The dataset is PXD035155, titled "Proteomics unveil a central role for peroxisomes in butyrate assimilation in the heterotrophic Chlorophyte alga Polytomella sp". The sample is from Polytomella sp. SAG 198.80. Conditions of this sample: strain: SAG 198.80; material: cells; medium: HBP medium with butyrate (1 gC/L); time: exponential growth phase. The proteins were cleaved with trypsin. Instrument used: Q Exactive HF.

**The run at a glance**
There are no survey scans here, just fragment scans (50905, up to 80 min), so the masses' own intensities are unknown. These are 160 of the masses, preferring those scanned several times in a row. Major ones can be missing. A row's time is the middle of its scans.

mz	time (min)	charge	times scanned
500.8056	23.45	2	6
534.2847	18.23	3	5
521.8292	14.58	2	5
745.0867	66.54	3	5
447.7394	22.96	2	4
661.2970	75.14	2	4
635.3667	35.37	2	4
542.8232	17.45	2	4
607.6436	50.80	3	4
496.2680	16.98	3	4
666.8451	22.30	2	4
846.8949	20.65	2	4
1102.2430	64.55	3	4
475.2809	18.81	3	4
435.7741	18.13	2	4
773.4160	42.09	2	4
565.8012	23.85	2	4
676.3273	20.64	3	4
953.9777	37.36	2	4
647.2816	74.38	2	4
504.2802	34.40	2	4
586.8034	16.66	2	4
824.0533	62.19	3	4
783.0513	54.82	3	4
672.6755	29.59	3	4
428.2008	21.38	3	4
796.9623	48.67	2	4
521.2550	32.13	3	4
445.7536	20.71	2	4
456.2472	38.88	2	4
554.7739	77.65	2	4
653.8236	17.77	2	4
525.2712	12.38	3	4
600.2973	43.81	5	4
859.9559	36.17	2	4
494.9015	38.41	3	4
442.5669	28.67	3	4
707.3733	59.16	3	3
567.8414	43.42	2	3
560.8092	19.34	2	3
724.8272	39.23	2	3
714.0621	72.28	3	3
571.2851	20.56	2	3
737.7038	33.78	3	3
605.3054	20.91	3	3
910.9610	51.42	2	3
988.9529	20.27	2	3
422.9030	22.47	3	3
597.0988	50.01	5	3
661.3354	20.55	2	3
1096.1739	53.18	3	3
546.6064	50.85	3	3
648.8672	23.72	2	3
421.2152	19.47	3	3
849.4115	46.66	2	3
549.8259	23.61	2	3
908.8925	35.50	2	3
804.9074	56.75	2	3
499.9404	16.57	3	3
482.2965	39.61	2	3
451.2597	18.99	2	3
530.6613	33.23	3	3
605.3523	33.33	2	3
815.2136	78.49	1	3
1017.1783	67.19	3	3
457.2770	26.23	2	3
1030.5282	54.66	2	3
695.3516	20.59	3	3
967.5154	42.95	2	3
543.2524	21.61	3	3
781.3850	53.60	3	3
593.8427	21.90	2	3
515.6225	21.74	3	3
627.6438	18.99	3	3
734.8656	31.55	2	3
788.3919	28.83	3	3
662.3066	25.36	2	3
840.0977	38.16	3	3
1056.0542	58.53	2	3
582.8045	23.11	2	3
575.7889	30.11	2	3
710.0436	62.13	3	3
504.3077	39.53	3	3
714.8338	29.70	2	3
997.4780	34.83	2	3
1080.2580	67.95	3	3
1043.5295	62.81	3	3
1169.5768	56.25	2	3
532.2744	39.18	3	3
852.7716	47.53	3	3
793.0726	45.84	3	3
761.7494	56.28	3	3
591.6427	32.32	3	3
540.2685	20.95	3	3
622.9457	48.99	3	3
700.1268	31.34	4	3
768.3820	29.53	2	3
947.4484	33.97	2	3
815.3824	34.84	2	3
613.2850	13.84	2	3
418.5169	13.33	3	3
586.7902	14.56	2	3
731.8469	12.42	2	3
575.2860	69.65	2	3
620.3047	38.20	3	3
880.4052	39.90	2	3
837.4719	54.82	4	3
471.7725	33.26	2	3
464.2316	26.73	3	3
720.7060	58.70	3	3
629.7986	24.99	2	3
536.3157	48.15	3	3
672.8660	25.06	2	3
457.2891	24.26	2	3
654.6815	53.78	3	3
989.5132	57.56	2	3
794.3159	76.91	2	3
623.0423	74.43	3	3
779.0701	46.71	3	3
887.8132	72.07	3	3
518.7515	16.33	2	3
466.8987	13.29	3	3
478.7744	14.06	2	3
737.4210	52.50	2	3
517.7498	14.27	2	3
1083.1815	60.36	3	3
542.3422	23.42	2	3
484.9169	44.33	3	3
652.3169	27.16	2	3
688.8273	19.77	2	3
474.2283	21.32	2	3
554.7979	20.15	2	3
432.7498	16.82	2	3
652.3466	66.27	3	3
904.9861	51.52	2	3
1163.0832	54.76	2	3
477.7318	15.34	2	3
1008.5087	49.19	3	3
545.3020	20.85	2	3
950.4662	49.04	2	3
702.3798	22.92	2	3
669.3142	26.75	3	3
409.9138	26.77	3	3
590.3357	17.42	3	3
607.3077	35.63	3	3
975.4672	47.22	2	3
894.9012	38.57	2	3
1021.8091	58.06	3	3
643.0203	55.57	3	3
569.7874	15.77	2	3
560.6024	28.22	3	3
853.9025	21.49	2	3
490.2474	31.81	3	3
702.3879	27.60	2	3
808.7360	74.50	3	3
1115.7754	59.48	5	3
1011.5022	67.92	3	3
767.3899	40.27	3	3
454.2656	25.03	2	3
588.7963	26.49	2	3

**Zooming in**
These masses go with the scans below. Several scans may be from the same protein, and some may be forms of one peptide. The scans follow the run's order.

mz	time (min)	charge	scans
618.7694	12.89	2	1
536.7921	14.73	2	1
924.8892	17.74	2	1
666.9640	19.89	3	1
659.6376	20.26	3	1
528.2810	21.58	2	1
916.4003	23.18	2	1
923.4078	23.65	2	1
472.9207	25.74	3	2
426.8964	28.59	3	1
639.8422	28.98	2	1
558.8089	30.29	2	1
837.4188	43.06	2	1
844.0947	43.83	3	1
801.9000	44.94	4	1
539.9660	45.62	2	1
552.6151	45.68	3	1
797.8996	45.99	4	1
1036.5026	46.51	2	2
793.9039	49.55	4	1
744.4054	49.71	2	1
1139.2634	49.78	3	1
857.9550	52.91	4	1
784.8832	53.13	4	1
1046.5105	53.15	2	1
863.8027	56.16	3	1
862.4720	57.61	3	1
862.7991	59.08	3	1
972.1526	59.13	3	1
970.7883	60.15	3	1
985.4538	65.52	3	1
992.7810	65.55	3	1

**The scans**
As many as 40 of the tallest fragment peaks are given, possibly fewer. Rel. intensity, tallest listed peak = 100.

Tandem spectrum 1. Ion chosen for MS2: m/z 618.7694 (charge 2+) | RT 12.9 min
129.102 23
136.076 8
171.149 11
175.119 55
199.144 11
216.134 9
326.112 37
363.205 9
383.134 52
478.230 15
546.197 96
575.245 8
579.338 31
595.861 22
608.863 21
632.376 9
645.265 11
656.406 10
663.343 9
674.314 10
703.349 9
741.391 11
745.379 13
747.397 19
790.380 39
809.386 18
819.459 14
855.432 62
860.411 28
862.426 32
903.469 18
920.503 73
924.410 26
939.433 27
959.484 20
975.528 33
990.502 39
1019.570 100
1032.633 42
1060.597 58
Peak assignments: [(175.119, "y1 +R"), (326.112, "y2 +C[Trioxidation]"), (383.134, "y3 +G"), (546.197, "y4 +Y"), (645.265, "y5 +V"), (216.134, "b2 +SK"), (363.205, "b3 +F"), (478.230, "b4 +D"), (674.314, "b6-NH3"), (136.076, "Y immonium")]
ID: SKFDNVYGC[Trioxidation]R (strong, 90%)
Protein: Adenosylhomocysteinase (PPAR00522_LOCUS1099, A0A7S0UR49, Polytomella parva)

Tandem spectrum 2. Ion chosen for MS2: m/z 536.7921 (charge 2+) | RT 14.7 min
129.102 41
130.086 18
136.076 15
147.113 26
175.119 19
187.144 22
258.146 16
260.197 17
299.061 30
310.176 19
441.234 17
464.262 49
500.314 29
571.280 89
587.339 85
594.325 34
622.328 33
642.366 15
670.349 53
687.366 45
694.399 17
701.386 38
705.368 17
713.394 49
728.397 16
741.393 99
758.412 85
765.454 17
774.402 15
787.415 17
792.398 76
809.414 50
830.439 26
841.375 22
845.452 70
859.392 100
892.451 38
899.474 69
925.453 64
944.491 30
Peak assignments: [(147.113, "y1 +K"), (260.197, "y2 +L"), (587.339, "y5 +PTE"), (830.439, "y7 +GW"), (944.491, "y8 +N"), (129.102, "y1-H2O"), (130.086, "y1-NH3")]
ID: KNGWPTELK (strong, 90%)
Protein: Aconitate hydratase (PPAR00522_LOCUS18565, A0A7S0YT76, Polytomella parva)

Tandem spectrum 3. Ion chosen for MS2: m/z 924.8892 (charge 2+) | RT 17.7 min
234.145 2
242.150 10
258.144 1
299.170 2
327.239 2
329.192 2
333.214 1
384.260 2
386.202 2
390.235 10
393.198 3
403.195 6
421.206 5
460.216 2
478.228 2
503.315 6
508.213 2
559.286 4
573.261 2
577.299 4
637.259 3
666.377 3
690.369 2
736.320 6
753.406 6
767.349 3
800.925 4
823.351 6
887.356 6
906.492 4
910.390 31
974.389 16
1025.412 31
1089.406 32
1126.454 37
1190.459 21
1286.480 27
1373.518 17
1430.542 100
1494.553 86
Peak assignments: [(393.198, "y3 +M[Oxidation]AR"), (508.213, "y4 +D"), (637.259, "y5 +E"), (887.356, "y7 +SY"), (974.389, "y8 +S"), (1089.406, "y9 +N[Deamidated]"), (1190.459, "y10 +T"), (1494.553, "y13 +GSC[Carbamidomethyl]"), (242.150, "b3 +AGL"), (329.192, "y3-CH4SO"), (573.261, "y5-CH4SO"), (736.320, "y6-CH4SO"), (823.351, "y7-CH4SO"), (910.390, "y8-CH4SO"), (1025.412, "y9-CH4SO"), (1373.518, "y12-CH4SO"), (1430.542, "y13-CH4SO"), (258.144, "int(IGS)")]
ID: AGLIGSC[Carbamidomethyl]TN[Deamidated]SSYEDM[Oxidation]AR (very strong, 99%)
Protein: Aconitate hydratase (PPAR00522_LOCUS18565, A0A7S0YT76, Polytomella parva)

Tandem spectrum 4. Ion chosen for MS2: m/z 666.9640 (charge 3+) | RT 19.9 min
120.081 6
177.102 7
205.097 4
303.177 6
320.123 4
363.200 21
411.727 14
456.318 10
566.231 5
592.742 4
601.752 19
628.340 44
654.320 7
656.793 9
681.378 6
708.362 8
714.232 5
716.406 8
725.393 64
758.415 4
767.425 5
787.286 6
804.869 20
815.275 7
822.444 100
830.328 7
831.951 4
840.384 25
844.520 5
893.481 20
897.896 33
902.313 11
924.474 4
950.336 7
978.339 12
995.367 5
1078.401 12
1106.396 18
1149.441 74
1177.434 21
Peak assignments: [(303.177, "y2 +QR"), (628.340, "y5 +PVE"), (725.393, "y6 +P"), (363.200, "y6^2"), (822.444, "y7 +P"), (411.727, "y7^2"), (893.481, "y8 +A"), (804.869, "y14^2"), (840.384, "y15^2 +A"), (897.896, "y16^2 +D"), (205.097, "b2 +GF"), (320.123, "b3 +D"), (714.232, "b7"), (815.275, "b8 +T"), (978.339, "b9 +Y"), (1106.396, "b10 +Q"), (1177.434, "b11 +A"), (708.362, "y6-NH3"), (177.102, "a2"), (787.286, "a8"), (1078.401, "a10"), (1149.441, "a11"), (120.081, "F immonium")]
ID: GFDAGEDTYQAPPPVEQR, carrying a sodium ion in place of a proton (+21.982 Da) at an undetermined site (strong, 90%)
Protein: Aconitate hydratase (PPAR00522_LOCUS18565, A0A7S0YT76, Polytomella parva)

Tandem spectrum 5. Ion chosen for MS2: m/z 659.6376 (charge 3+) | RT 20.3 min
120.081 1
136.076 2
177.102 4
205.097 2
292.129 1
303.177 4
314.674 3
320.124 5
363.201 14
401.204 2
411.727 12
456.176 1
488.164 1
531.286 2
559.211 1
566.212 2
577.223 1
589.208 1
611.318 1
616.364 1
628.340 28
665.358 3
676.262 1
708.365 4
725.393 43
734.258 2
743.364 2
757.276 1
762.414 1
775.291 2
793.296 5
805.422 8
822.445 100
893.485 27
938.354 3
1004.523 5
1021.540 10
Against scan 4, this peptide measures about 21.98 Da lighter. Shared peaks include that scan's b3, y2, y5, y6, y6^2, y7, y7^2 and y8. Shifted by that mass: scan 4's b8 to 793.296.
Peak assignments: [(303.177, "y2 +QR"), (531.286, "y4 +VE"), (628.340, "y5 +P"), (314.674, "y5^2"), (725.393, "y6 +P"), (363.201, "y6^2"), (822.445, "y7 +P"), (411.727, "y7^2"), (893.485, "y8 +A"), (1021.540, "y9 +Q"), (205.097, "b2 +GF"), (320.124, "b3 +D"), (577.223, "b6 +AGE"), (793.296, "b8 +DT"), (611.318, "y5-NH3"), (708.365, "y6-NH3"), (805.422, "y7-NH3"), (1004.523, "y9-NH3"), (559.211, "b6-H2O"), (775.291, "b8-H2O"), (938.354, "b9-H2O"), (177.102, "a2"), (292.129, "a3"), (120.081, "F immonium"), (136.076, "Y immonium")]
ID: GFDAGEDTYQAPPPVEQR (very strong, 99%)
Protein: Aconitate hydratase (PPAR00522_LOCUS18565, A0A7S0YT76, Polytomella parva)

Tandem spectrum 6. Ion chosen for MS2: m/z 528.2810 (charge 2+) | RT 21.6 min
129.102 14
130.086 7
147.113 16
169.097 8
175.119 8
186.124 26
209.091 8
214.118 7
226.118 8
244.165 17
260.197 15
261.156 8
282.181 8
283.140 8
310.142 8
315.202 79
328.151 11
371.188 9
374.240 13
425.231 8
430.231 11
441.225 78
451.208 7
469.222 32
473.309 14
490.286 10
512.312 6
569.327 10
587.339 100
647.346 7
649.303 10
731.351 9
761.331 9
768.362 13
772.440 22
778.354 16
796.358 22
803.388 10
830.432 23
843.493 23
Compared with scan 2, the neutral mass is about 17.02 Da lighter. Shared peaks include scan 2's y1, y2, y5 and y7.
Peak assignments: [(147.113, "y1 +K"), (260.197, "y2 +L"), (490.286, "y4 +TE"), (587.339, "y5 +P"), (830.432, "y7 +GW"), (226.118, "b2 +KN[Ammonia-loss]"), (283.140, "b3 +G"), (469.222, "b4 +W"), (796.358, "b7 +PTE"), (129.102, "y1-H2O"), (130.086, "y1-NH3"), (569.327, "y5-H2O"), (209.091, "b2-NH3"), (451.208, "b4-H2O"), (649.303, "b6-H2O"), (778.354, "b7-H2O"), (441.225, "a4"), (768.362, "a7"), (310.142, "int(PTE-H2O)"), (328.151, "int(PTE)")]
ID: KN[Ammonia-loss]GWPTELK (moderate, 75%)
Protein: Aconitate hydratase (PPAR00522_LOCUS18565, A0A7S0YT76, Polytomella parva), if the peptide is right

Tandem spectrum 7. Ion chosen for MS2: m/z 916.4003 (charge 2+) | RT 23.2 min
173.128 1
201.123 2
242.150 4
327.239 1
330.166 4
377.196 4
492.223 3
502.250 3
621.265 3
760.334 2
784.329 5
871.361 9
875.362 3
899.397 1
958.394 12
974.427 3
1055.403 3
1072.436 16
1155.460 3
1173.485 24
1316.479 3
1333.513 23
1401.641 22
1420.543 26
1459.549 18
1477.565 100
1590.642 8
Compared with scan 3, this peptide measures about 16.98 Da lighter. The peaks in common include scan 3's b3. Shifted by that mass: scan 3's y9 to 1072.436, y10 to 1173.485, y13 to 1477.565.
Peak assignments: [(377.196, "y3 +MAR"), (492.223, "y4 +D"), (621.265, "y5 +E"), (784.329, "y6 +Y"), (871.361, "y7 +S"), (958.394, "y8 +S"), (1072.436, "y9 +N"), (1173.485, "y10 +T"), (1333.513, "y11 +C[Carbamidomethyl]"), (1420.543, "y12 +S"), (1477.565, "y13 +G"), (1590.642, "y14 +I"), (242.150, "b3 +AGL"), (1055.403, "y9-NH3"), (1316.479, "y11-NH3"), (1459.549, "y13-H2O")]
ID: AGLIGSC[Carbamidomethyl]TNSSYEDMAR (very strong, 99%)
Protein: Aconitate hydratase (PPAR00522_LOCUS18565, A0A7S0YT76, Polytomella parva)

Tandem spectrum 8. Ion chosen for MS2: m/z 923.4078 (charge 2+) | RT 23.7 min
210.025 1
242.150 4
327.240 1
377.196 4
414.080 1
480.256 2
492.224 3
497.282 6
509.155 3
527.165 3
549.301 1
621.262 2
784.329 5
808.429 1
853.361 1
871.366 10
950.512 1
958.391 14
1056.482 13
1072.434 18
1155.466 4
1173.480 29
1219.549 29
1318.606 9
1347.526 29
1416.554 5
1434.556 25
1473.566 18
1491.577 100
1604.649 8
Relative to scan 7, this peptide measures about 14.01 Da heavier. Shared peaks include scan 7's y3, y4, y5, y6, y7, y8, y9 and y10. Shifted by that mass: scan 7's y11 to 1347.526, y12 to 1434.556, y13 to 1491.577, y14 to 1604.649.
Peak assignments: [(377.196, "y3 +MAR"), (492.224, "y4 +D"), (621.262, "y5 +E"), (784.329, "y6 +Y"), (871.366, "y7 +S"), (958.391, "y8 +S"), (1072.434, "y9 +N"), (1173.480, "y10 +T"), (1347.526, "y11 +C[Propionamide]"), (1434.556, "y12 +S"), (1491.577, "y13 +G"), (1604.649, "y14 +I"), (242.150, "b3 +AGL"), (1155.466, "y10-H2O"), (1416.554, "y12-H2O"), (1473.566, "y13-H2O")]
ID: AGLIGSC[Propionamide]TNSSYEDMAR (strong, 90%)
Protein: Aconitate hydratase (PPAR00522_LOCUS18565, A0A7S0YT76, Polytomella parva)

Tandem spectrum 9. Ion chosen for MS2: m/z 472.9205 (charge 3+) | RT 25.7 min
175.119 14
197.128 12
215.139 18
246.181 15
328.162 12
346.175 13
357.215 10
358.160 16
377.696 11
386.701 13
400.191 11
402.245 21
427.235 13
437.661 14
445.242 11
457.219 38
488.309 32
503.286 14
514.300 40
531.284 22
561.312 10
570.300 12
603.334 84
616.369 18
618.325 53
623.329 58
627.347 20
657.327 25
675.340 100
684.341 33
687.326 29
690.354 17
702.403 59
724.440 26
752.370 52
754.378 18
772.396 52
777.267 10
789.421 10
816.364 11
Peak assignments: [(175.119, "y1 +R"), (402.245, "y3 +QV"), (531.284, "y4 +E"), (618.325, "y5 +S"), (675.340, "y6 +G"), (772.396, "y7 +P"), (386.701, "y7^2"), (197.128, "b2 +VP"), (445.242, "b4 +FT"), (657.327, "y6-H2O"), (754.378, "y7-H2O"), (377.696, "y7-H2O^2"), (427.235, "b4-H2O"), (627.347, "b6-H2O"), (346.175, "int(PFT)")]
ID: VPFTISPGSEQVR (very strong, 99%)
Protein: Aconitate hydratase (PPAR00522_LOCUS18565, A0A7S0YT76, Polytomella parva)

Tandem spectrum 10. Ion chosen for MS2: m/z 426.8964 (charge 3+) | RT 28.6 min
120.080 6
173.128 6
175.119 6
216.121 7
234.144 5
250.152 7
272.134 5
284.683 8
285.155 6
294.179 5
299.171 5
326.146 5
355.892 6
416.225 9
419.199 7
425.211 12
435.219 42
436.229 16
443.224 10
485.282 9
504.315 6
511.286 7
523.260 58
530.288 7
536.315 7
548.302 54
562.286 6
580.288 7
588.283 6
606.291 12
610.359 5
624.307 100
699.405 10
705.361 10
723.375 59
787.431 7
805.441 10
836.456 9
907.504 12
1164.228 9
Peak assignments: [(175.119, "y1 +R"), (436.229, "y3 +FN"), (523.260, "y4 +S"), (624.307, "y5 +T"), (723.375, "y6 +V"), (836.456, "y7 +I"), (907.504, "y8 +A"), (443.224, "b5"), (272.134, "y2-NH3"), (419.199, "y3-NH3"), (606.291, "y5-H2O"), (705.361, "y6-H2O"), (425.211, "b5-H2O"), (285.155, "int(VNA)"), (299.171, "int(NAI)"), (435.219, "int(VTSF)"), (120.080, "F immonium")]
ID: GTVNAIVTSFNR (very strong, 99%)
Protein: Aconitate hydratase (PPAR00522_LOCUS18565, A0A7S0YT76, Polytomella parva)

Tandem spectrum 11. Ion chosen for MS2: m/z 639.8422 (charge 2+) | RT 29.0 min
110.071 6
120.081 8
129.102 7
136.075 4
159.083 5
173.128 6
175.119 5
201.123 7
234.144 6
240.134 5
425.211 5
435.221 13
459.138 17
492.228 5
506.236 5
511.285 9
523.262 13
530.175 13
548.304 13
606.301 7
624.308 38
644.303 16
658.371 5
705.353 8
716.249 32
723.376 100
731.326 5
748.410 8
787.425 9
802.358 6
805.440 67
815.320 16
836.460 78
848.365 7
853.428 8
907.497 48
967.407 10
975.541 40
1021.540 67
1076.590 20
The same neutral mass as scan 10, at another charge and at about the same time. Recurring here: scan 10's y1, y4, y5, y6, y7 and y8.
Peak assignments: [(175.119, "y1 +R"), (523.262, "y4 +SFN"), (624.308, "y5 +T"), (723.376, "y6 +V"), (836.460, "y7 +I"), (907.497, "y8 +A"), (1021.540, "y9 +N"), (506.236, "y4-NH3"), (606.301, "y5-H2O"), (240.134, "b3-H2O"), (425.211, "b5-H2O"), (173.128, "int(TV-CO)"), (201.123, "int(TV)"), (435.221, "int(VTSF)"), (120.081, "F immonium")]
ID: GTVNAIVTSFNR (very strong, 99%)
Protein: Aconitate hydratase (PPAR00522_LOCUS18565, A0A7S0YT76, Polytomella parva)

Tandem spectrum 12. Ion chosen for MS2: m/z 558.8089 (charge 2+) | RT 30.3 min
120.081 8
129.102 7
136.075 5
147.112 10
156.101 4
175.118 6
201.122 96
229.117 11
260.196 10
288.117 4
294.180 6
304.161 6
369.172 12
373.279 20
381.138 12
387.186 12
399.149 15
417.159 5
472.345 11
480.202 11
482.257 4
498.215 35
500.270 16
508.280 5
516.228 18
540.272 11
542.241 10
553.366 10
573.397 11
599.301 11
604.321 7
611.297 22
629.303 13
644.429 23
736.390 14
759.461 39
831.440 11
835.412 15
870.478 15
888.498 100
Peak assignments: [(147.112, "y1 +K"), (260.196, "y2 +I"), (373.279, "y3 +L"), (472.345, "y4 +V"), (573.397, "y5 +T"), (644.429, "y6 +A"), (759.461, "y7 +D"), (888.498, "y8 +E"), (229.117, "b2 +DI"), (129.102, "y1-H2O"), (201.122, "a2"), (288.117, "int(DAT)"), (387.186, "int(DATV)"), (417.159, "int(EDAT)")]
ID: DIEDATVLIK (very strong, 99%)
Protein: Aconitate hydratase (PPAR00522_LOCUS18565, A0A7S0YT76, Polytomella parva)

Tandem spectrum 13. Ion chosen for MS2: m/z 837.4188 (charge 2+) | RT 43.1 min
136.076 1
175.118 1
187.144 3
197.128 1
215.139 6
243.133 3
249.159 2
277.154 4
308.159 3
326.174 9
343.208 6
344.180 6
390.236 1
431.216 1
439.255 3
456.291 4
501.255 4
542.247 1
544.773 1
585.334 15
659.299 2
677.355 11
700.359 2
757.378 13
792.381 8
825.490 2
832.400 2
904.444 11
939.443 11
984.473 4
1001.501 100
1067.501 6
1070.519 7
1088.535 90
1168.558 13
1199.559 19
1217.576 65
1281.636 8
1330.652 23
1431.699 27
Peak assignments: [(175.118, "y1 +R"), (343.208, "y3 +PA"), (456.291, "y4 +L"), (585.334, "y5 +E"), (700.359, "y6 +D"), (757.378, "y7 +G"), (904.444, "y8 +F"), (1001.501, "y9 +P"), (501.255, "y9^2"), (1088.535, "y10 +S"), (544.773, "y10^2"), (1217.576, "y11 +E"), (1330.652, "y12 +L"), (1431.699, "y13 +T"), (243.133, "b2 +EI"), (344.180, "b3 +T"), (984.473, "y9-NH3"), (1070.519, "y10-H2O"), (1199.559, "y11-H2O"), (326.174, "b3-H2O"), (439.255, "b4-H2O"), (215.139, "a2"), (659.299, "int(PFGDEL)")]
ID: EITLESPFGDELPAR (very strong, 99%)
Protein: Aconitate hydratase (PPAR00522_LOCUS18565, A0A7S0YT76, Polytomella parva)

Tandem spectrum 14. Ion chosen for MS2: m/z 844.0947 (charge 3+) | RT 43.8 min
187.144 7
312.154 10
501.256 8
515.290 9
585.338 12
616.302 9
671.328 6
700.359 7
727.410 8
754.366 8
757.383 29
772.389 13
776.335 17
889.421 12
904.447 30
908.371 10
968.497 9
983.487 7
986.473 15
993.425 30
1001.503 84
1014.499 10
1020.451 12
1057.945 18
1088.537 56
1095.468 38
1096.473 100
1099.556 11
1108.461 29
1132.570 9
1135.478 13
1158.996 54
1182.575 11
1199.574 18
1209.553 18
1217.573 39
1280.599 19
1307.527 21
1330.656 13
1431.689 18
Relative to scan 13, the neutral mass is about 856.44 Da heavier. Shared peaks include that scan's y7, y8, y9, y9^2, y10, y11, y12 and y13. Moved by the same mass: scan 13's b2 to 1099.556 (b11 here).
Peak assignments: [(585.338, "y5"), (700.359, "y6 +D"), (757.383, "y7 +G"), (904.447, "y8 +F"), (1001.503, "y9 +P"), (501.256, "y9^2"), (1088.537, "y10 +S"), (1217.573, "y11 +E"), (1330.656, "y12 +L"), (1431.689, "y13 +T"), (986.473, "b10"), (1099.556, "b11 +I"), (983.487, "y9-H2O"), (1199.574, "y11-H2O"), (1014.499, "y19-NH3^2"), (312.154, "b3-H2O")]
ID: DTLVGADGKEITLESPFGDELPAR (strong, 90%)
Protein: Aconitate hydratase (PPAR00522_LOCUS18565, A0A7S0YT76, Polytomella parva)

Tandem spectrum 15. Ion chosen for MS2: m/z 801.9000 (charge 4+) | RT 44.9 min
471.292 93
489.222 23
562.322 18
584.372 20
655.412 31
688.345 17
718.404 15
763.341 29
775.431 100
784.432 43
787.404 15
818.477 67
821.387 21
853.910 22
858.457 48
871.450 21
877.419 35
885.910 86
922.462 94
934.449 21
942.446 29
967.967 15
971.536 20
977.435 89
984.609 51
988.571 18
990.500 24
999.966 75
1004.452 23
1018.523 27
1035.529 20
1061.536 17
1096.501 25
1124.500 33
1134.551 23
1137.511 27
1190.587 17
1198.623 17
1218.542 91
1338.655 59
Peak assignments: [(471.292, "y4"), (584.372, "y5 +I"), (655.412, "y6 +A"), (818.477, "y7 +Y"), (988.571, "y9 +GL"), (688.345, "b6"), (787.404, "b7 +V"), (821.387, "b15^2"), (885.910, "b16^2 +E"), (942.446, "b17^2 +I"), (999.966, "b18^2 +D"), (1137.511, "b21^2 +M[Oxidation]AG"), (971.536, "y9-NH3")]
ID: M[Oxidation]KNNAIVGNIGHFDNEIDM[Oxidation]AGLYAIPNIK (strong, 90%)
Protein: Adenosylhomocysteinase (PPAR00522_LOCUS1099, A0A7S0UR49, Polytomella parva)

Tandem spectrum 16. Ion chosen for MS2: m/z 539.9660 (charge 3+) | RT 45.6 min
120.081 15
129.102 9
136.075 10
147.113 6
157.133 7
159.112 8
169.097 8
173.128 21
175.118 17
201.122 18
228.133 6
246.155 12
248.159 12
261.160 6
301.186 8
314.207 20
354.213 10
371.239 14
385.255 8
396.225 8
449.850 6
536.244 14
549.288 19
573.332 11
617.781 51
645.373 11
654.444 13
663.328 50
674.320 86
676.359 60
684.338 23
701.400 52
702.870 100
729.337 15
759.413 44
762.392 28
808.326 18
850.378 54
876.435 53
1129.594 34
Peak assignments: [(147.113, "y1 +K"), (248.159, "y2 +T"), (549.288, "y5 +DSV"), (663.328, "y6 +N"), (762.392, "y7 +V"), (876.435, "y8 +N"), (201.122, "b2 +SL"), (314.207, "b3 +L"), (129.102, "y1-H2O"), (173.128, "a2"), (396.225, "int(PAIN)"), (120.081, "F immonium")]
ID: SLLFPAINVNDSVTK (very strong, 99%)
Protein: Adenosylhomocysteinase (PPAR00522_LOCUS1099, A0A7S0UR49, Polytomella parva)

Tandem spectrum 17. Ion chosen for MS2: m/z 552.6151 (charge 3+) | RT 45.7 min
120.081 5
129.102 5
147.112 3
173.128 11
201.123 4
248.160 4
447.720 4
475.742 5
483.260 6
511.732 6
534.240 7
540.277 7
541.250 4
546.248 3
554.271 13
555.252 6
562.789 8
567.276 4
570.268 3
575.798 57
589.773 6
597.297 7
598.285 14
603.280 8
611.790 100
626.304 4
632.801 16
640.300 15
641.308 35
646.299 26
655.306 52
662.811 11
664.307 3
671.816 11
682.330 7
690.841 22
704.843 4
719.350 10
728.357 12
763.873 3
Peak assignments: [(147.112, "y1 +K"), (248.160, "y2 +T"), (598.285, "y11^2"), (671.816, "y12^2 +F"), (728.357, "y13^2 +L"), (201.123, "b2 +SL"), (129.102, "y1-H2O"), (589.773, "y11-NH3^2"), (662.811, "y12-H2O^2"), (719.350, "y13-H2O^2"), (173.128, "a2"), (120.081, "F immonium")]
ID: SLLFPAINVNDSVTK with a calcium ion in place of two protons (+37.947 Da); the site is not settled (weak, 40%)
Protein: Adenosylhomocysteinase (PPAR00522_LOCUS1099, A0A7S0UR49, Polytomella parva), if the peptide is right

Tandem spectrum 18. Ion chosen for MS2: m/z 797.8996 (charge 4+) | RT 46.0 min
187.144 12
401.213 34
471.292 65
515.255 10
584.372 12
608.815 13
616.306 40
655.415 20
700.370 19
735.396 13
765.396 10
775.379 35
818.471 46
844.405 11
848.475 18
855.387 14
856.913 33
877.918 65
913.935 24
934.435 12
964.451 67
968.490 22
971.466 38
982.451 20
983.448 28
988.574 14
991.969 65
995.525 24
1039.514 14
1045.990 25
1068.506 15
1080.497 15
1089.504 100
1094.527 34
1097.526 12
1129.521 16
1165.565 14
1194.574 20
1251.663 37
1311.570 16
Against scan 15, this peptide measures about 16.00 Da lighter. Shared peaks include that scan's y4, y5, y6, y7 and y9. Moved by the same mass, divided by the ion's charge: that scan's b16^2 to 877.918, b18^2 to 991.969, b21^2 to 1129.521.
Peak assignments: [(471.292, "y4"), (584.372, "y5 +I"), (655.415, "y6 +A"), (818.471, "y7 +Y"), (988.574, "y9 +GL"), (877.918, "b16^2"), (991.969, "b18^2 +ID"), (1129.521, "b21^2 +M[Oxidation]AG"), (983.448, "b18-NH3^2")]
ID: MKNNAIVGNIGHFDNEIDM[Oxidation]AGLYAIPNIK (strong, 90%)
Protein: Adenosylhomocysteinase (PPAR00522_LOCUS1099, A0A7S0UR49, Polytomella parva)

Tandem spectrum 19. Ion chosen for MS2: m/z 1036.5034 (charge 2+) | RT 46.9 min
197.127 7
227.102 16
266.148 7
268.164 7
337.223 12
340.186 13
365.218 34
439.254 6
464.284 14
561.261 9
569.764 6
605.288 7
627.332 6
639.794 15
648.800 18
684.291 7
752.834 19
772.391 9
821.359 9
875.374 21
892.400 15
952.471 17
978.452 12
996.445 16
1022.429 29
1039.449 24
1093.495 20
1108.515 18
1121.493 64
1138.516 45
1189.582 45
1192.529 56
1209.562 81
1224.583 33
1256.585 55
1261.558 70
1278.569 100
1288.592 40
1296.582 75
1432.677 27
Peak assignments: [(684.291, "b7"), (821.359, "b8 +H"), (892.400, "b9 +A"), (1039.449, "b10 +F"), (1138.516, "b11 +V"), (569.764, "b11^2"), (1209.562, "b12 +A"), (605.288, "b12^2"), (1296.582, "b13 +S"), (648.800, "b13^2"), (875.374, "b9-NH3"), (1022.429, "b10-NH3"), (1121.493, "b11-NH3"), (561.261, "b11-NH3^2"), (1192.529, "b12-NH3"), (1278.569, "b13-H2O"), (639.794, "b13-H2O^2"), (752.834, "b15-H2O^2"), (227.102, "int(PE)"), (340.186, "int(PEI)"), (439.254, "int(PEIV)")]
ID: QDGNPATHAFVASPEIVTAF (moderate, 80%)
Protein: Aconitate hydratase (PPAR00522_LOCUS18565, A0A7S0YT76, Polytomella parva), if the peptide is right

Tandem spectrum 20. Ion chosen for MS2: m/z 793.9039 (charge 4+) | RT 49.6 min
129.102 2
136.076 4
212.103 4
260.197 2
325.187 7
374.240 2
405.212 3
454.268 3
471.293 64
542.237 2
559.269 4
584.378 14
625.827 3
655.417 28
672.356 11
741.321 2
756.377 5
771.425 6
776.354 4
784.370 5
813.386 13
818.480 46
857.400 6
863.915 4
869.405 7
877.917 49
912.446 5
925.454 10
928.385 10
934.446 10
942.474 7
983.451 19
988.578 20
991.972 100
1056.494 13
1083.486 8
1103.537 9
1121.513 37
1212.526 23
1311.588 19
Relative to scan 18, this peptide measures about 15.98 Da lighter. Shared peaks include scan 18's b16^2, b18^2, y4, y5, y6, y7 and y9. Moved by the same mass, divided by the ion's charge: scan 18's b21^2 to 1121.513.
Peak assignments: [(260.197, "y2 +IK"), (374.240, "y3 +N"), (471.293, "y4 +P"), (584.378, "y5 +I"), (655.417, "y6 +A"), (818.480, "y7 +Y"), (988.578, "y9 +GL"), (559.269, "b5"), (672.356, "b6 +I"), (771.425, "b7 +V"), (942.474, "b9 +GN"), (756.377, "b14^2"), (813.386, "b15^2 +N"), (877.917, "b16^2 +E"), (934.446, "b17^2 +I"), (991.972, "b18^2 +D"), (1121.513, "b21^2 +MAG"), (129.102, "y1-H2O"), (454.268, "y4-NH3"), (542.237, "b5-NH3"), (925.454, "b9-NH3"), (869.405, "b16-NH3^2"), (983.451, "b18-NH3^2"), (212.103, "int(PN)"), (325.187, "int(IPN)"), (405.212, "int(AGLY)"), (136.076, "Y immonium")]
ID: MKNNAIVGNIGHFDNEIDMAGLYAIPNIK (very strong, 99%)
Protein: Adenosylhomocysteinase (PPAR00522_LOCUS1099, A0A7S0UR49, Polytomella parva)

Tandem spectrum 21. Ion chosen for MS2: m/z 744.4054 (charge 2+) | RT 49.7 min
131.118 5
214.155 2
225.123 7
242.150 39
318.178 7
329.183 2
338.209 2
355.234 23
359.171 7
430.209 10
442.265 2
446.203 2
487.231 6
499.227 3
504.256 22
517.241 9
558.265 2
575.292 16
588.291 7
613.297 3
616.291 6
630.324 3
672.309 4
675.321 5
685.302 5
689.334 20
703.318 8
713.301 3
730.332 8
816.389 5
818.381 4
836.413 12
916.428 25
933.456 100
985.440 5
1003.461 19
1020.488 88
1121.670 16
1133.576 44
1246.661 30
Peak assignments: [(318.178, "y3 +NGK"), (504.256, "y4 +W"), (575.292, "y5 +A"), (689.334, "y6 +N"), (836.413, "y7 +F"), (933.456, "y8 +P"), (1020.488, "y9 +S"), (1133.576, "y10 +L"), (1246.661, "y11 +L"), (242.150, "b2 +LQ"), (355.234, "b3 +L"), (487.231, "y4-NH3"), (558.265, "y5-NH3"), (672.309, "y6-NH3"), (916.428, "y8-NH3"), (1003.461, "y9-NH3"), (225.123, "b2-NH3"), (338.209, "b3-NH3"), (214.155, "a2"), (359.171, "int(PFN)"), (430.209, "int(PFNA)"), (442.265, "int(QLLS)"), (446.203, "int(SPFN)"), (616.291, "int(PFNAW)"), (730.332, "int(PFNAWN)")]
ID: LQLLSPFNAWNGK (very strong, 99%)
Protein: Aconitate hydratase (PPAR00522_LOCUS18565, A0A7S0YT76, Polytomella parva)

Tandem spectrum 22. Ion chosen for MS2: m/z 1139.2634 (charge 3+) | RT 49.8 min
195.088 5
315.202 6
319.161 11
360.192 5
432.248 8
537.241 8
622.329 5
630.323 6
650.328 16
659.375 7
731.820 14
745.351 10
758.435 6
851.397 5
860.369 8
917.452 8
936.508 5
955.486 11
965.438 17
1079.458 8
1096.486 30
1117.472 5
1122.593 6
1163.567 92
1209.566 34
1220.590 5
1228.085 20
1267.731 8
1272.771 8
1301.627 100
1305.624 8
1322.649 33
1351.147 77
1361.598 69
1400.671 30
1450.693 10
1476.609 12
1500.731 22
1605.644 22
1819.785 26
Peak assignments: [(319.161, "y3 +N[Deamidated]GK"), (432.248, "y4 +L"), (659.375, "y6 +NL"), (758.435, "y7 +V"), (1267.731, "y12"), (195.088, "b2 +GH"), (537.241, "b5 +LDN"), (650.328, "b6 +I"), (851.397, "b8 +SN"), (965.438, "b9 +N"), (1096.486, "b10 +M"), (1209.566, "b11 +L"), (1322.649, "b12 +I"), (1450.693, "b14 +GA"), (1122.593, "y11-NH3"), (1079.458, "b10-NH3"), (1305.624, "b12-NH3"), (622.329, "a6")]
ID: GHLDNISNNMLIGAINIDNEKPNAVVNLLN[Deamidated]GK (strong, 85%)
Protein: Aconitate hydratase (PPAR00522_LOCUS18565, A0A7S0YT76, Polytomella parva)

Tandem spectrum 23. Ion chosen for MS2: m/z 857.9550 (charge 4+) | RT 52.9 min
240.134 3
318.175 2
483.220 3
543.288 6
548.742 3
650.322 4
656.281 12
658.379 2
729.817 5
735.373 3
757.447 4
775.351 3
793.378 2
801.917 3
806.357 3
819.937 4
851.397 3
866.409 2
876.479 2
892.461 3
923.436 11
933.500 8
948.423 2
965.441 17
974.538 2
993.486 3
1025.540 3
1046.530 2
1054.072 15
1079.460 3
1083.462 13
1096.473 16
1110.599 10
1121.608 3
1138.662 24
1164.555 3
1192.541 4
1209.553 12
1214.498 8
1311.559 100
Peak assignments: nothing assigned
ID: no confident match

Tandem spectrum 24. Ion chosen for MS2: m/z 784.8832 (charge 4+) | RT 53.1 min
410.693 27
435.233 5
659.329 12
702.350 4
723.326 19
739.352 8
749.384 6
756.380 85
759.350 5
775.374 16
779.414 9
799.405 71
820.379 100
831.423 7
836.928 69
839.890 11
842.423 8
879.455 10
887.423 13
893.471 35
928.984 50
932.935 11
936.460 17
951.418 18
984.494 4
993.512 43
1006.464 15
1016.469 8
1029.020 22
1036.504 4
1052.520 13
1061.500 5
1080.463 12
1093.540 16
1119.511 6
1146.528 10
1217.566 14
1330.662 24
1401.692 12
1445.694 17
Peak assignments: [(723.326, "y6"), (820.379, "y7 +P"), (410.693, "y7^2"), (951.418, "y8 +M"), (1080.463, "y9 +E"), (842.423, "b8"), (779.414, "b14^2"), (836.928, "b15^2 +D"), (893.471, "b16^2 +L"), (928.984, "b17^2 +A"), (993.512, "b18^2 +E"), (1029.020, "b19^2 +A"), (1093.540, "b20^2 +E"), (1401.692, "b26^2"), (659.329, "y6-CH4SO"), (756.380, "y7-CH4SO"), (887.423, "y8-CH4SO"), (984.494, "b18-H2O^2")]
ID: VKDIAEADFGRLELDLAEAEMPGLM[Oxidation]AC[Carbamidomethyl]R (strong, 90%)
Protein: Adenosylhomocysteinase (PPAR00522_LOCUS1099, A0A7S0UR49, Polytomella parva)

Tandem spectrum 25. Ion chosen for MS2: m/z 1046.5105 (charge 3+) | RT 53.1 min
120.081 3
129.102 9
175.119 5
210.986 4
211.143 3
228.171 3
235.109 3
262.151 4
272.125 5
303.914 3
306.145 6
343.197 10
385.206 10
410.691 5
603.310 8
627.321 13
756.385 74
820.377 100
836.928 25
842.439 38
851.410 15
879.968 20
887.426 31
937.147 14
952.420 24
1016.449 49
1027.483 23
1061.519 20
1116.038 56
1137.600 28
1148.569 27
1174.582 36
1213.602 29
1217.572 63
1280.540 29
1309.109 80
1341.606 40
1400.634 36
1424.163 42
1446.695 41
Peak assignments: [(175.119, "y1 +R"), (820.377, "y7"), (410.691, "y7^2"), (1280.540, "y11"), (228.171, "b2 +VK"), (343.197, "b3 +D"), (836.928, "b15^2"), (756.385, "y7-CH4SO"), (887.426, "y8-CH4SO"), (211.143, "b2-NH3"), (272.125, "int(AEA)"), (385.206, "int(IAEA)"), (120.081, "F immonium")]
ID: VKDIAEADFGRLELDLAEAEMPGLM[Oxidation]AC[Carbamidomethyl]R via the M+1 peak (weak, 55%); VKDIAEADFGRLELDLAEAEMP[Oxidation]GLMAC[Carbamidomethyl]R via the M+1 peak (very weak, 10%)
The doubt is over which residue is modified.
Protein: Adenosylhomocysteinase (PPAR00522_LOCUS1099, A0A7S0UR49, Polytomella parva), if the peptide is right

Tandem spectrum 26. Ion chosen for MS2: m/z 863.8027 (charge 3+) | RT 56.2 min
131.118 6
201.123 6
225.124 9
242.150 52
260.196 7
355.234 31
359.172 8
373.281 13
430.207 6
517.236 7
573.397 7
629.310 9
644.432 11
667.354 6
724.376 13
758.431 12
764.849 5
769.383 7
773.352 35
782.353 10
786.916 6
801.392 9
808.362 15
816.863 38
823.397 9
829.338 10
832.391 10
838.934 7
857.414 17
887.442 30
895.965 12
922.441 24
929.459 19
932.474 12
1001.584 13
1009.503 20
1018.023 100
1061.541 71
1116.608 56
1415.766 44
Compared with scan 12, this peptide measures about 1472.78 Da heavier. The peaks in common include that scan's y2, y3, y5 and y6.
Peak assignments: [(260.196, "y2 +IK"), (373.281, "y3 +L"), (573.397, "y5 +TV"), (644.432, "y6 +A"), (1001.584, "y9 +IED"), (1116.608, "y10 +D"), (1415.766, "y13 +NGK"), (838.934, "y15^2 +AW[Trp->Kynurenin]"), (895.965, "y16^2 +N"), (1018.023, "y18^2 +PF"), (1061.541, "y19^2 +S"), (242.150, "b2 +LQ"), (355.234, "b3 +L"), (887.442, "y16-NH3^2"), (1009.503, "y18-NH3^2"), (225.124, "b2-NH3"), (201.123, "int(LS)"), (359.172, "int(PFN)"), (430.207, "int(PFNA)")]
ID: LQLLSPFNAW[Trp->Kynurenin]NGKDIEDATVLIK (strong, 85%)
Protein: Aconitate hydratase (PPAR00522_LOCUS18565, A0A7S0YT76, Polytomella parva)

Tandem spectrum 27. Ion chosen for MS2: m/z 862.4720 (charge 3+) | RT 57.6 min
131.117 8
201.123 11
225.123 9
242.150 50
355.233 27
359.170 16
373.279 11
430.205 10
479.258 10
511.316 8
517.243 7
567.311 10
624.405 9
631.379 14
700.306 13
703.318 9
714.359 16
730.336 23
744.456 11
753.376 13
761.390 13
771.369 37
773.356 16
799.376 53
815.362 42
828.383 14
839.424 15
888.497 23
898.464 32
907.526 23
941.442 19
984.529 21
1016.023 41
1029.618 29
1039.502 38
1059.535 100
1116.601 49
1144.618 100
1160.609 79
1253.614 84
Compared with scan 26, the neutral mass is about 3.99 Da lighter. Recurring here: scan 26's b2, b3, y3 and y10. Shifted by that mass, divided by the ion's charge: scan 26's y18^2 to 1016.023, y19^2 to 1059.535.
Peak assignments: [(373.279, "y3 +LIK"), (888.497, "y8"), (1116.601, "y10 +DI"), (1016.023, "y18^2"), (1059.535, "y19^2 +S"), (242.150, "b2 +LQ"), (355.233, "b3 +L"), (984.529, "b9"), (225.123, "b2-NH3"), (359.170, "int(PFN)"), (430.205, "int(PFNA)")]
ID: LQLLSPFNAWNGKDIEDATVLIK (strong, 90%)
Protein: Aconitate hydratase (PPAR00522_LOCUS18565, A0A7S0YT76, Polytomella parva)

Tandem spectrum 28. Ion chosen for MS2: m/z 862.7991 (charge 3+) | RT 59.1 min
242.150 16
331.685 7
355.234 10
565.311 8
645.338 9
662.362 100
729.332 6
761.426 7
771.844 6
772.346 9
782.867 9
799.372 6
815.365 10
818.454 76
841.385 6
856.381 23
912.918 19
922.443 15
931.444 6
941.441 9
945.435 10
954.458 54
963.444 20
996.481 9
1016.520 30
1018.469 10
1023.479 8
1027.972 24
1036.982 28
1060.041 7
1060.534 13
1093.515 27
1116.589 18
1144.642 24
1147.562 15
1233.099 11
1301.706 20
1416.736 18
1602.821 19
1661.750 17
Against scan 27, this peptide measures about 0.98 Da heavier. Shared peaks include that scan's b2 and b3. Moved by the same mass, divided by the ion's charge: that scan's y18^2 to 1016.520, y19^2 to 1060.041.
Peak assignments: [(1301.706, "y12"), (1416.736, "y13 +N[Deamidated]"), (1602.821, "y14 +W"), (1016.520, "y18^2"), (1060.041, "y19^2 +S"), (1116.589, "y20^2 +L"), (242.150, "b2 +LQ"), (355.234, "b3 +L"), (1060.534, "y19^2 M+1")]
ID: LQLLSPFNAWN[Deamidated]GKDIEDATVLIK (moderate, 70%)
Protein: Aconitate hydratase (PPAR00522_LOCUS18565, A0A7S0YT76, Polytomella parva), if the peptide is right

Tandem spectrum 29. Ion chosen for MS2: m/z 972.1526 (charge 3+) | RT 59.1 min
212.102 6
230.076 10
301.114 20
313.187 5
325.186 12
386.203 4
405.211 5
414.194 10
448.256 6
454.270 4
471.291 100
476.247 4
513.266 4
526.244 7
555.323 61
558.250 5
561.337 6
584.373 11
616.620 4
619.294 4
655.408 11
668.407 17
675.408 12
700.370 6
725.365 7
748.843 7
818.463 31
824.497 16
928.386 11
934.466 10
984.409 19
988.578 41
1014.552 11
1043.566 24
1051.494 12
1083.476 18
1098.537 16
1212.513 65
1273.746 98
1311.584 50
Peak assignments: [(471.291, "y4"), (584.373, "y5 +I"), (655.408, "y6 +A"), (818.463, "y7 +Y"), (988.578, "y9 +GL"), (230.076, "b2 +N[Deamidated]N"), (301.114, "b3 +A"), (414.194, "b4 +I"), (513.266, "b5 +V"), (748.843, "b14^2"), (454.270, "y4-NH3"), (386.203, "a4"), (325.186, "int(IPN)"), (405.211, "int(AGLY)")]
ID: N[Deamidated]NAIVGNIGHFDNEIDMAGLYAIPNIK (weak, 45%); NN[Deamidated]AIVGNIGHFDNEIDMAGLYAIPNIK (weak, 45%)
The doubt is over which residue is modified.
Protein: Adenosylhomocysteinase (PPAR00522_LOCUS1099, A0A7S0UR49, Polytomella parva)

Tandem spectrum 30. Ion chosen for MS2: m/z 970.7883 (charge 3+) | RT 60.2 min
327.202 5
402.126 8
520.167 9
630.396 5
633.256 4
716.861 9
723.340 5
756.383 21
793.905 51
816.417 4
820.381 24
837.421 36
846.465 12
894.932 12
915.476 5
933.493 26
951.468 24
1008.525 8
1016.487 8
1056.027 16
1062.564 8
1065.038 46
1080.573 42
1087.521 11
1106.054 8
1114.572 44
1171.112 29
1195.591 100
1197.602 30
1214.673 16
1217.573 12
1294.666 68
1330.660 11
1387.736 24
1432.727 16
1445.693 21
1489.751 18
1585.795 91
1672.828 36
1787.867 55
Peak assignments: [(723.340, "y6"), (820.381, "y7 +P"), (1217.573, "b11"), (1330.660, "b12 +L"), (1445.693, "b13 +D"), (756.383, "y7-CH4SO")]
ID: DIAEADFGRLELDLAEAEMPGLM[Oxidation]AC[Carbamidomethyl]R via the M+1 peak (weak, 50%); DIAEADFGRLELDLAEAEMP[Oxidation]GLMAC[Carbamidomethyl]R via the M+1 peak (very weak, 10%)
The doubt is over which residue is modified.
Protein: Adenosylhomocysteinase (PPAR00522_LOCUS1099, A0A7S0UR49, Polytomella parva), if the peptide is right

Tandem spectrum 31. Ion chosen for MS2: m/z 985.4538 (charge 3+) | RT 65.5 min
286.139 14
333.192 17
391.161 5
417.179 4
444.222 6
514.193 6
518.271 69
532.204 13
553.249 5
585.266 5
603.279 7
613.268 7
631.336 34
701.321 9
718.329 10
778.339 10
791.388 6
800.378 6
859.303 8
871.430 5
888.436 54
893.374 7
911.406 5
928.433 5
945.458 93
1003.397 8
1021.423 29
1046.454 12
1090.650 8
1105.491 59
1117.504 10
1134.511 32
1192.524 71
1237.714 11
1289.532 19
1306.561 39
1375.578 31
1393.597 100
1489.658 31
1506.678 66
Peak assignments: [(333.192, "y2 +WK"), (518.271, "y4 +GQ"), (791.388, "y6 +C[Carbamidomethyl]I"), (888.436, "y7 +P"), (945.458, "y8 +G"), (1105.491, "y9 +C[Carbamidomethyl]"), (553.249, "y9^2"), (1192.524, "y10 +S"), (1306.561, "y11 +N"), (1393.597, "y12 +S"), (1506.678, "y13 +L"), (286.139, "b3 +DGI"), (417.179, "b4 +M"), (532.204, "b5 +D"), (778.339, "b7 +VF"), (893.374, "b8 +D"), (1021.423, "b9 +Q"), (1134.511, "b10 +I"), (444.222, "y3-NH3"), (928.433, "y8-NH3"), (1289.532, "y11-NH3"), (1375.578, "y12-H2O"), (1489.658, "y13-NH3"), (514.193, "b5-H2O"), (613.268, "b6-H2O"), (391.161, "int(FDQ)")]
ID: DGIMDVFDQIGGTVLSNSC[Carbamidomethyl]GPC[Carbamidomethyl]IGQWK (very strong, 99%)
Protein: Aconitate hydratase (PPAR00522_LOCUS18565, A0A7S0YT76, Polytomella parva)

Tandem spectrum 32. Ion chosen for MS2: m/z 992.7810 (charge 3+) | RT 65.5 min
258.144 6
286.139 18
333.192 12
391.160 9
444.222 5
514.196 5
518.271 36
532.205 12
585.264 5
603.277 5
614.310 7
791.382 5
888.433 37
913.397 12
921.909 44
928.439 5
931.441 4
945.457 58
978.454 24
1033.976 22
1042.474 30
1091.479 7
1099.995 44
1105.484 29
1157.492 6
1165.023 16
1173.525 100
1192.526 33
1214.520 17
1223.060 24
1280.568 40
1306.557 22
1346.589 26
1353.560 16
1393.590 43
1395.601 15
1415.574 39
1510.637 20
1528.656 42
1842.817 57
Peak assignments: nothing assigned
ID: none found

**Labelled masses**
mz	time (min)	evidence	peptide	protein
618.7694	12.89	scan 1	SKFDNVYGC[Trioxidation]R	Adenosylhomocysteinase (A0A7S0UR49)
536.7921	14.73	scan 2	KNGWPTELK	Aconitate hydratase (A0A7S0YT76)
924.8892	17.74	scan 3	AGLIGSC[Carbamidomethyl]TN[Deamidated]SSYEDM[Oxidation]AR	Aconitate hydratase (A0A7S0YT76)
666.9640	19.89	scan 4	GFDAGEDTYQAPPPVEQR plus a sodium ion in place of a proton (+21.982 Da), site not determined	Aconitate hydratase (A0A7S0YT76)
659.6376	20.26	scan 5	GFDAGEDTYQAPPPVEQR	Aconitate hydratase (A0A7S0YT76)
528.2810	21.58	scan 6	KN[Ammonia-loss]GWPTELK (uncertain)	Aconitate hydratase (A0A7S0YT76), if the peptide is right
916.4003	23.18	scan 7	AGLIGSC[Carbamidomethyl]TNSSYEDMAR	Aconitate hydratase (A0A7S0YT76)
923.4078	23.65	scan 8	AGLIGSC[Propionamide]TNSSYEDMAR	Aconitate hydratase (A0A7S0YT76)
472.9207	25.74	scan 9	VPFTISPGSEQVR	Aconitate hydratase (A0A7S0YT76)
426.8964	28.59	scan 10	GTVNAIVTSFNR	Aconitate hydratase (A0A7S0YT76)
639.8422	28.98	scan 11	GTVNAIVTSFNR	Aconitate hydratase (A0A7S0YT76)
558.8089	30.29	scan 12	DIEDATVLIK	Aconitate hydratase (A0A7S0YT76)
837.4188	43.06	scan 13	EITLESPFGDELPAR	Aconitate hydratase (A0A7S0YT76)
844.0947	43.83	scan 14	DTLVGADGKEITLESPFGDELPAR	Aconitate hydratase (A0A7S0YT76)
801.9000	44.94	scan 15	M[Oxidation]KNNAIVGNIGHFDNEIDM[Oxidation]AGLYAIPNIK	Adenosylhomocysteinase (A0A7S0UR49)
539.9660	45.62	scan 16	SLLFPAINVNDSVTK	Adenosylhomocysteinase (A0A7S0UR49)
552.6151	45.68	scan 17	SLLFPAINVNDSVTK with a calcium ion in place of two protons (+37.947 Da); the site is not settled (only a guess)	Adenosylhomocysteinase (A0A7S0UR49), if the peptide is right
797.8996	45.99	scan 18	MKNNAIVGNIGHFDNEIDM[Oxidation]AGLYAIPNIK	Adenosylhomocysteinase (A0A7S0UR49)
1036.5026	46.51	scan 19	QDGNPATHAFVASPEIVTAF (uncertain)	Aconitate hydratase (A0A7S0YT76), if the peptide is right
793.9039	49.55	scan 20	MKNNAIVGNIGHFDNEIDMAGLYAIPNIK	Adenosylhomocysteinase (A0A7S0UR49)
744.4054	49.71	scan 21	LQLLSPFNAWNGK	Aconitate hydratase (A0A7S0YT76)
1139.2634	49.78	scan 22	GHLDNISNNMLIGAINIDNEKPNAVVNLLN[Deamidated]GK	Aconitate hydratase (A0A7S0YT76)
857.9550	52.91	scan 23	unassigned	-
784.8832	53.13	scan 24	VKDIAEADFGRLELDLAEAEMPGLM[Oxidation]AC[Carbamidomethyl]R	Adenosylhomocysteinase (A0A7S0UR49)
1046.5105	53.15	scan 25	VKDIAEADFGRLELDLAEAEMPGLM[Oxidation]AC[Carbamidomethyl]R via the M+1 peak (uncertain)	Adenosylhomocysteinase (A0A7S0UR49), if the peptide is right
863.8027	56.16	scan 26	LQLLSPFNAW[Trp->Kynurenin]NGKDIEDATVLIK	Aconitate hydratase (A0A7S0YT76)
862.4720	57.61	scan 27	LQLLSPFNAWNGKDIEDATVLIK	Aconitate hydratase (A0A7S0YT76)
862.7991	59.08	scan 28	LQLLSPFNAWN[Deamidated]GKDIEDATVLIK (uncertain)	Aconitate hydratase (A0A7S0YT76), if the peptide is right
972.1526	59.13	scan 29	N[Deamidated]NAIVGNIGHFDNEIDMAGLYAIPNIK (site uncertain)	Adenosylhomocysteinase (A0A7S0UR49)
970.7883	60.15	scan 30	DIAEADFGRLELDLAEAEMPGLM[Oxidation]AC[Carbamidomethyl]R via the M+1 peak (only a guess)	Adenosylhomocysteinase (A0A7S0UR49), if the peptide is right
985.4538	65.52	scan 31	DGIMDVFDQIGGTVLSNSC[Carbamidomethyl]GPC[Carbamidomethyl]IGQWK	Aconitate hydratase (A0A7S0YT76)
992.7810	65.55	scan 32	unassigned	-

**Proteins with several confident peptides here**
- Scans 1, 15, 16, 18, 20, 24 and 29: 5 peptides of Adenosylhomocysteinase (PPAR00522_LOCUS1099, A0A7S0UR49, Polytomella parva). These scans cover residues 16-43, 221-245 and 339-367 of its 484 residues. Scans 17, 25 and 30 may belong here too.
- Scans 2, 3, 4, 5, 7, 8, 9, 10, 11, 12, 13, 14, 21, 22, 26, 27 and 31: 12 peptides of Aconitate hydratase (PPAR00522_LOCUS18565, A0A7S0YT76, Polytomella parva). These scans cover residues 16-41, 58-70, 76-102, 109-120, 158-199, 213-235 and 256-287 of its 433 residues. Scans 6, 19 and 28 may belong here too.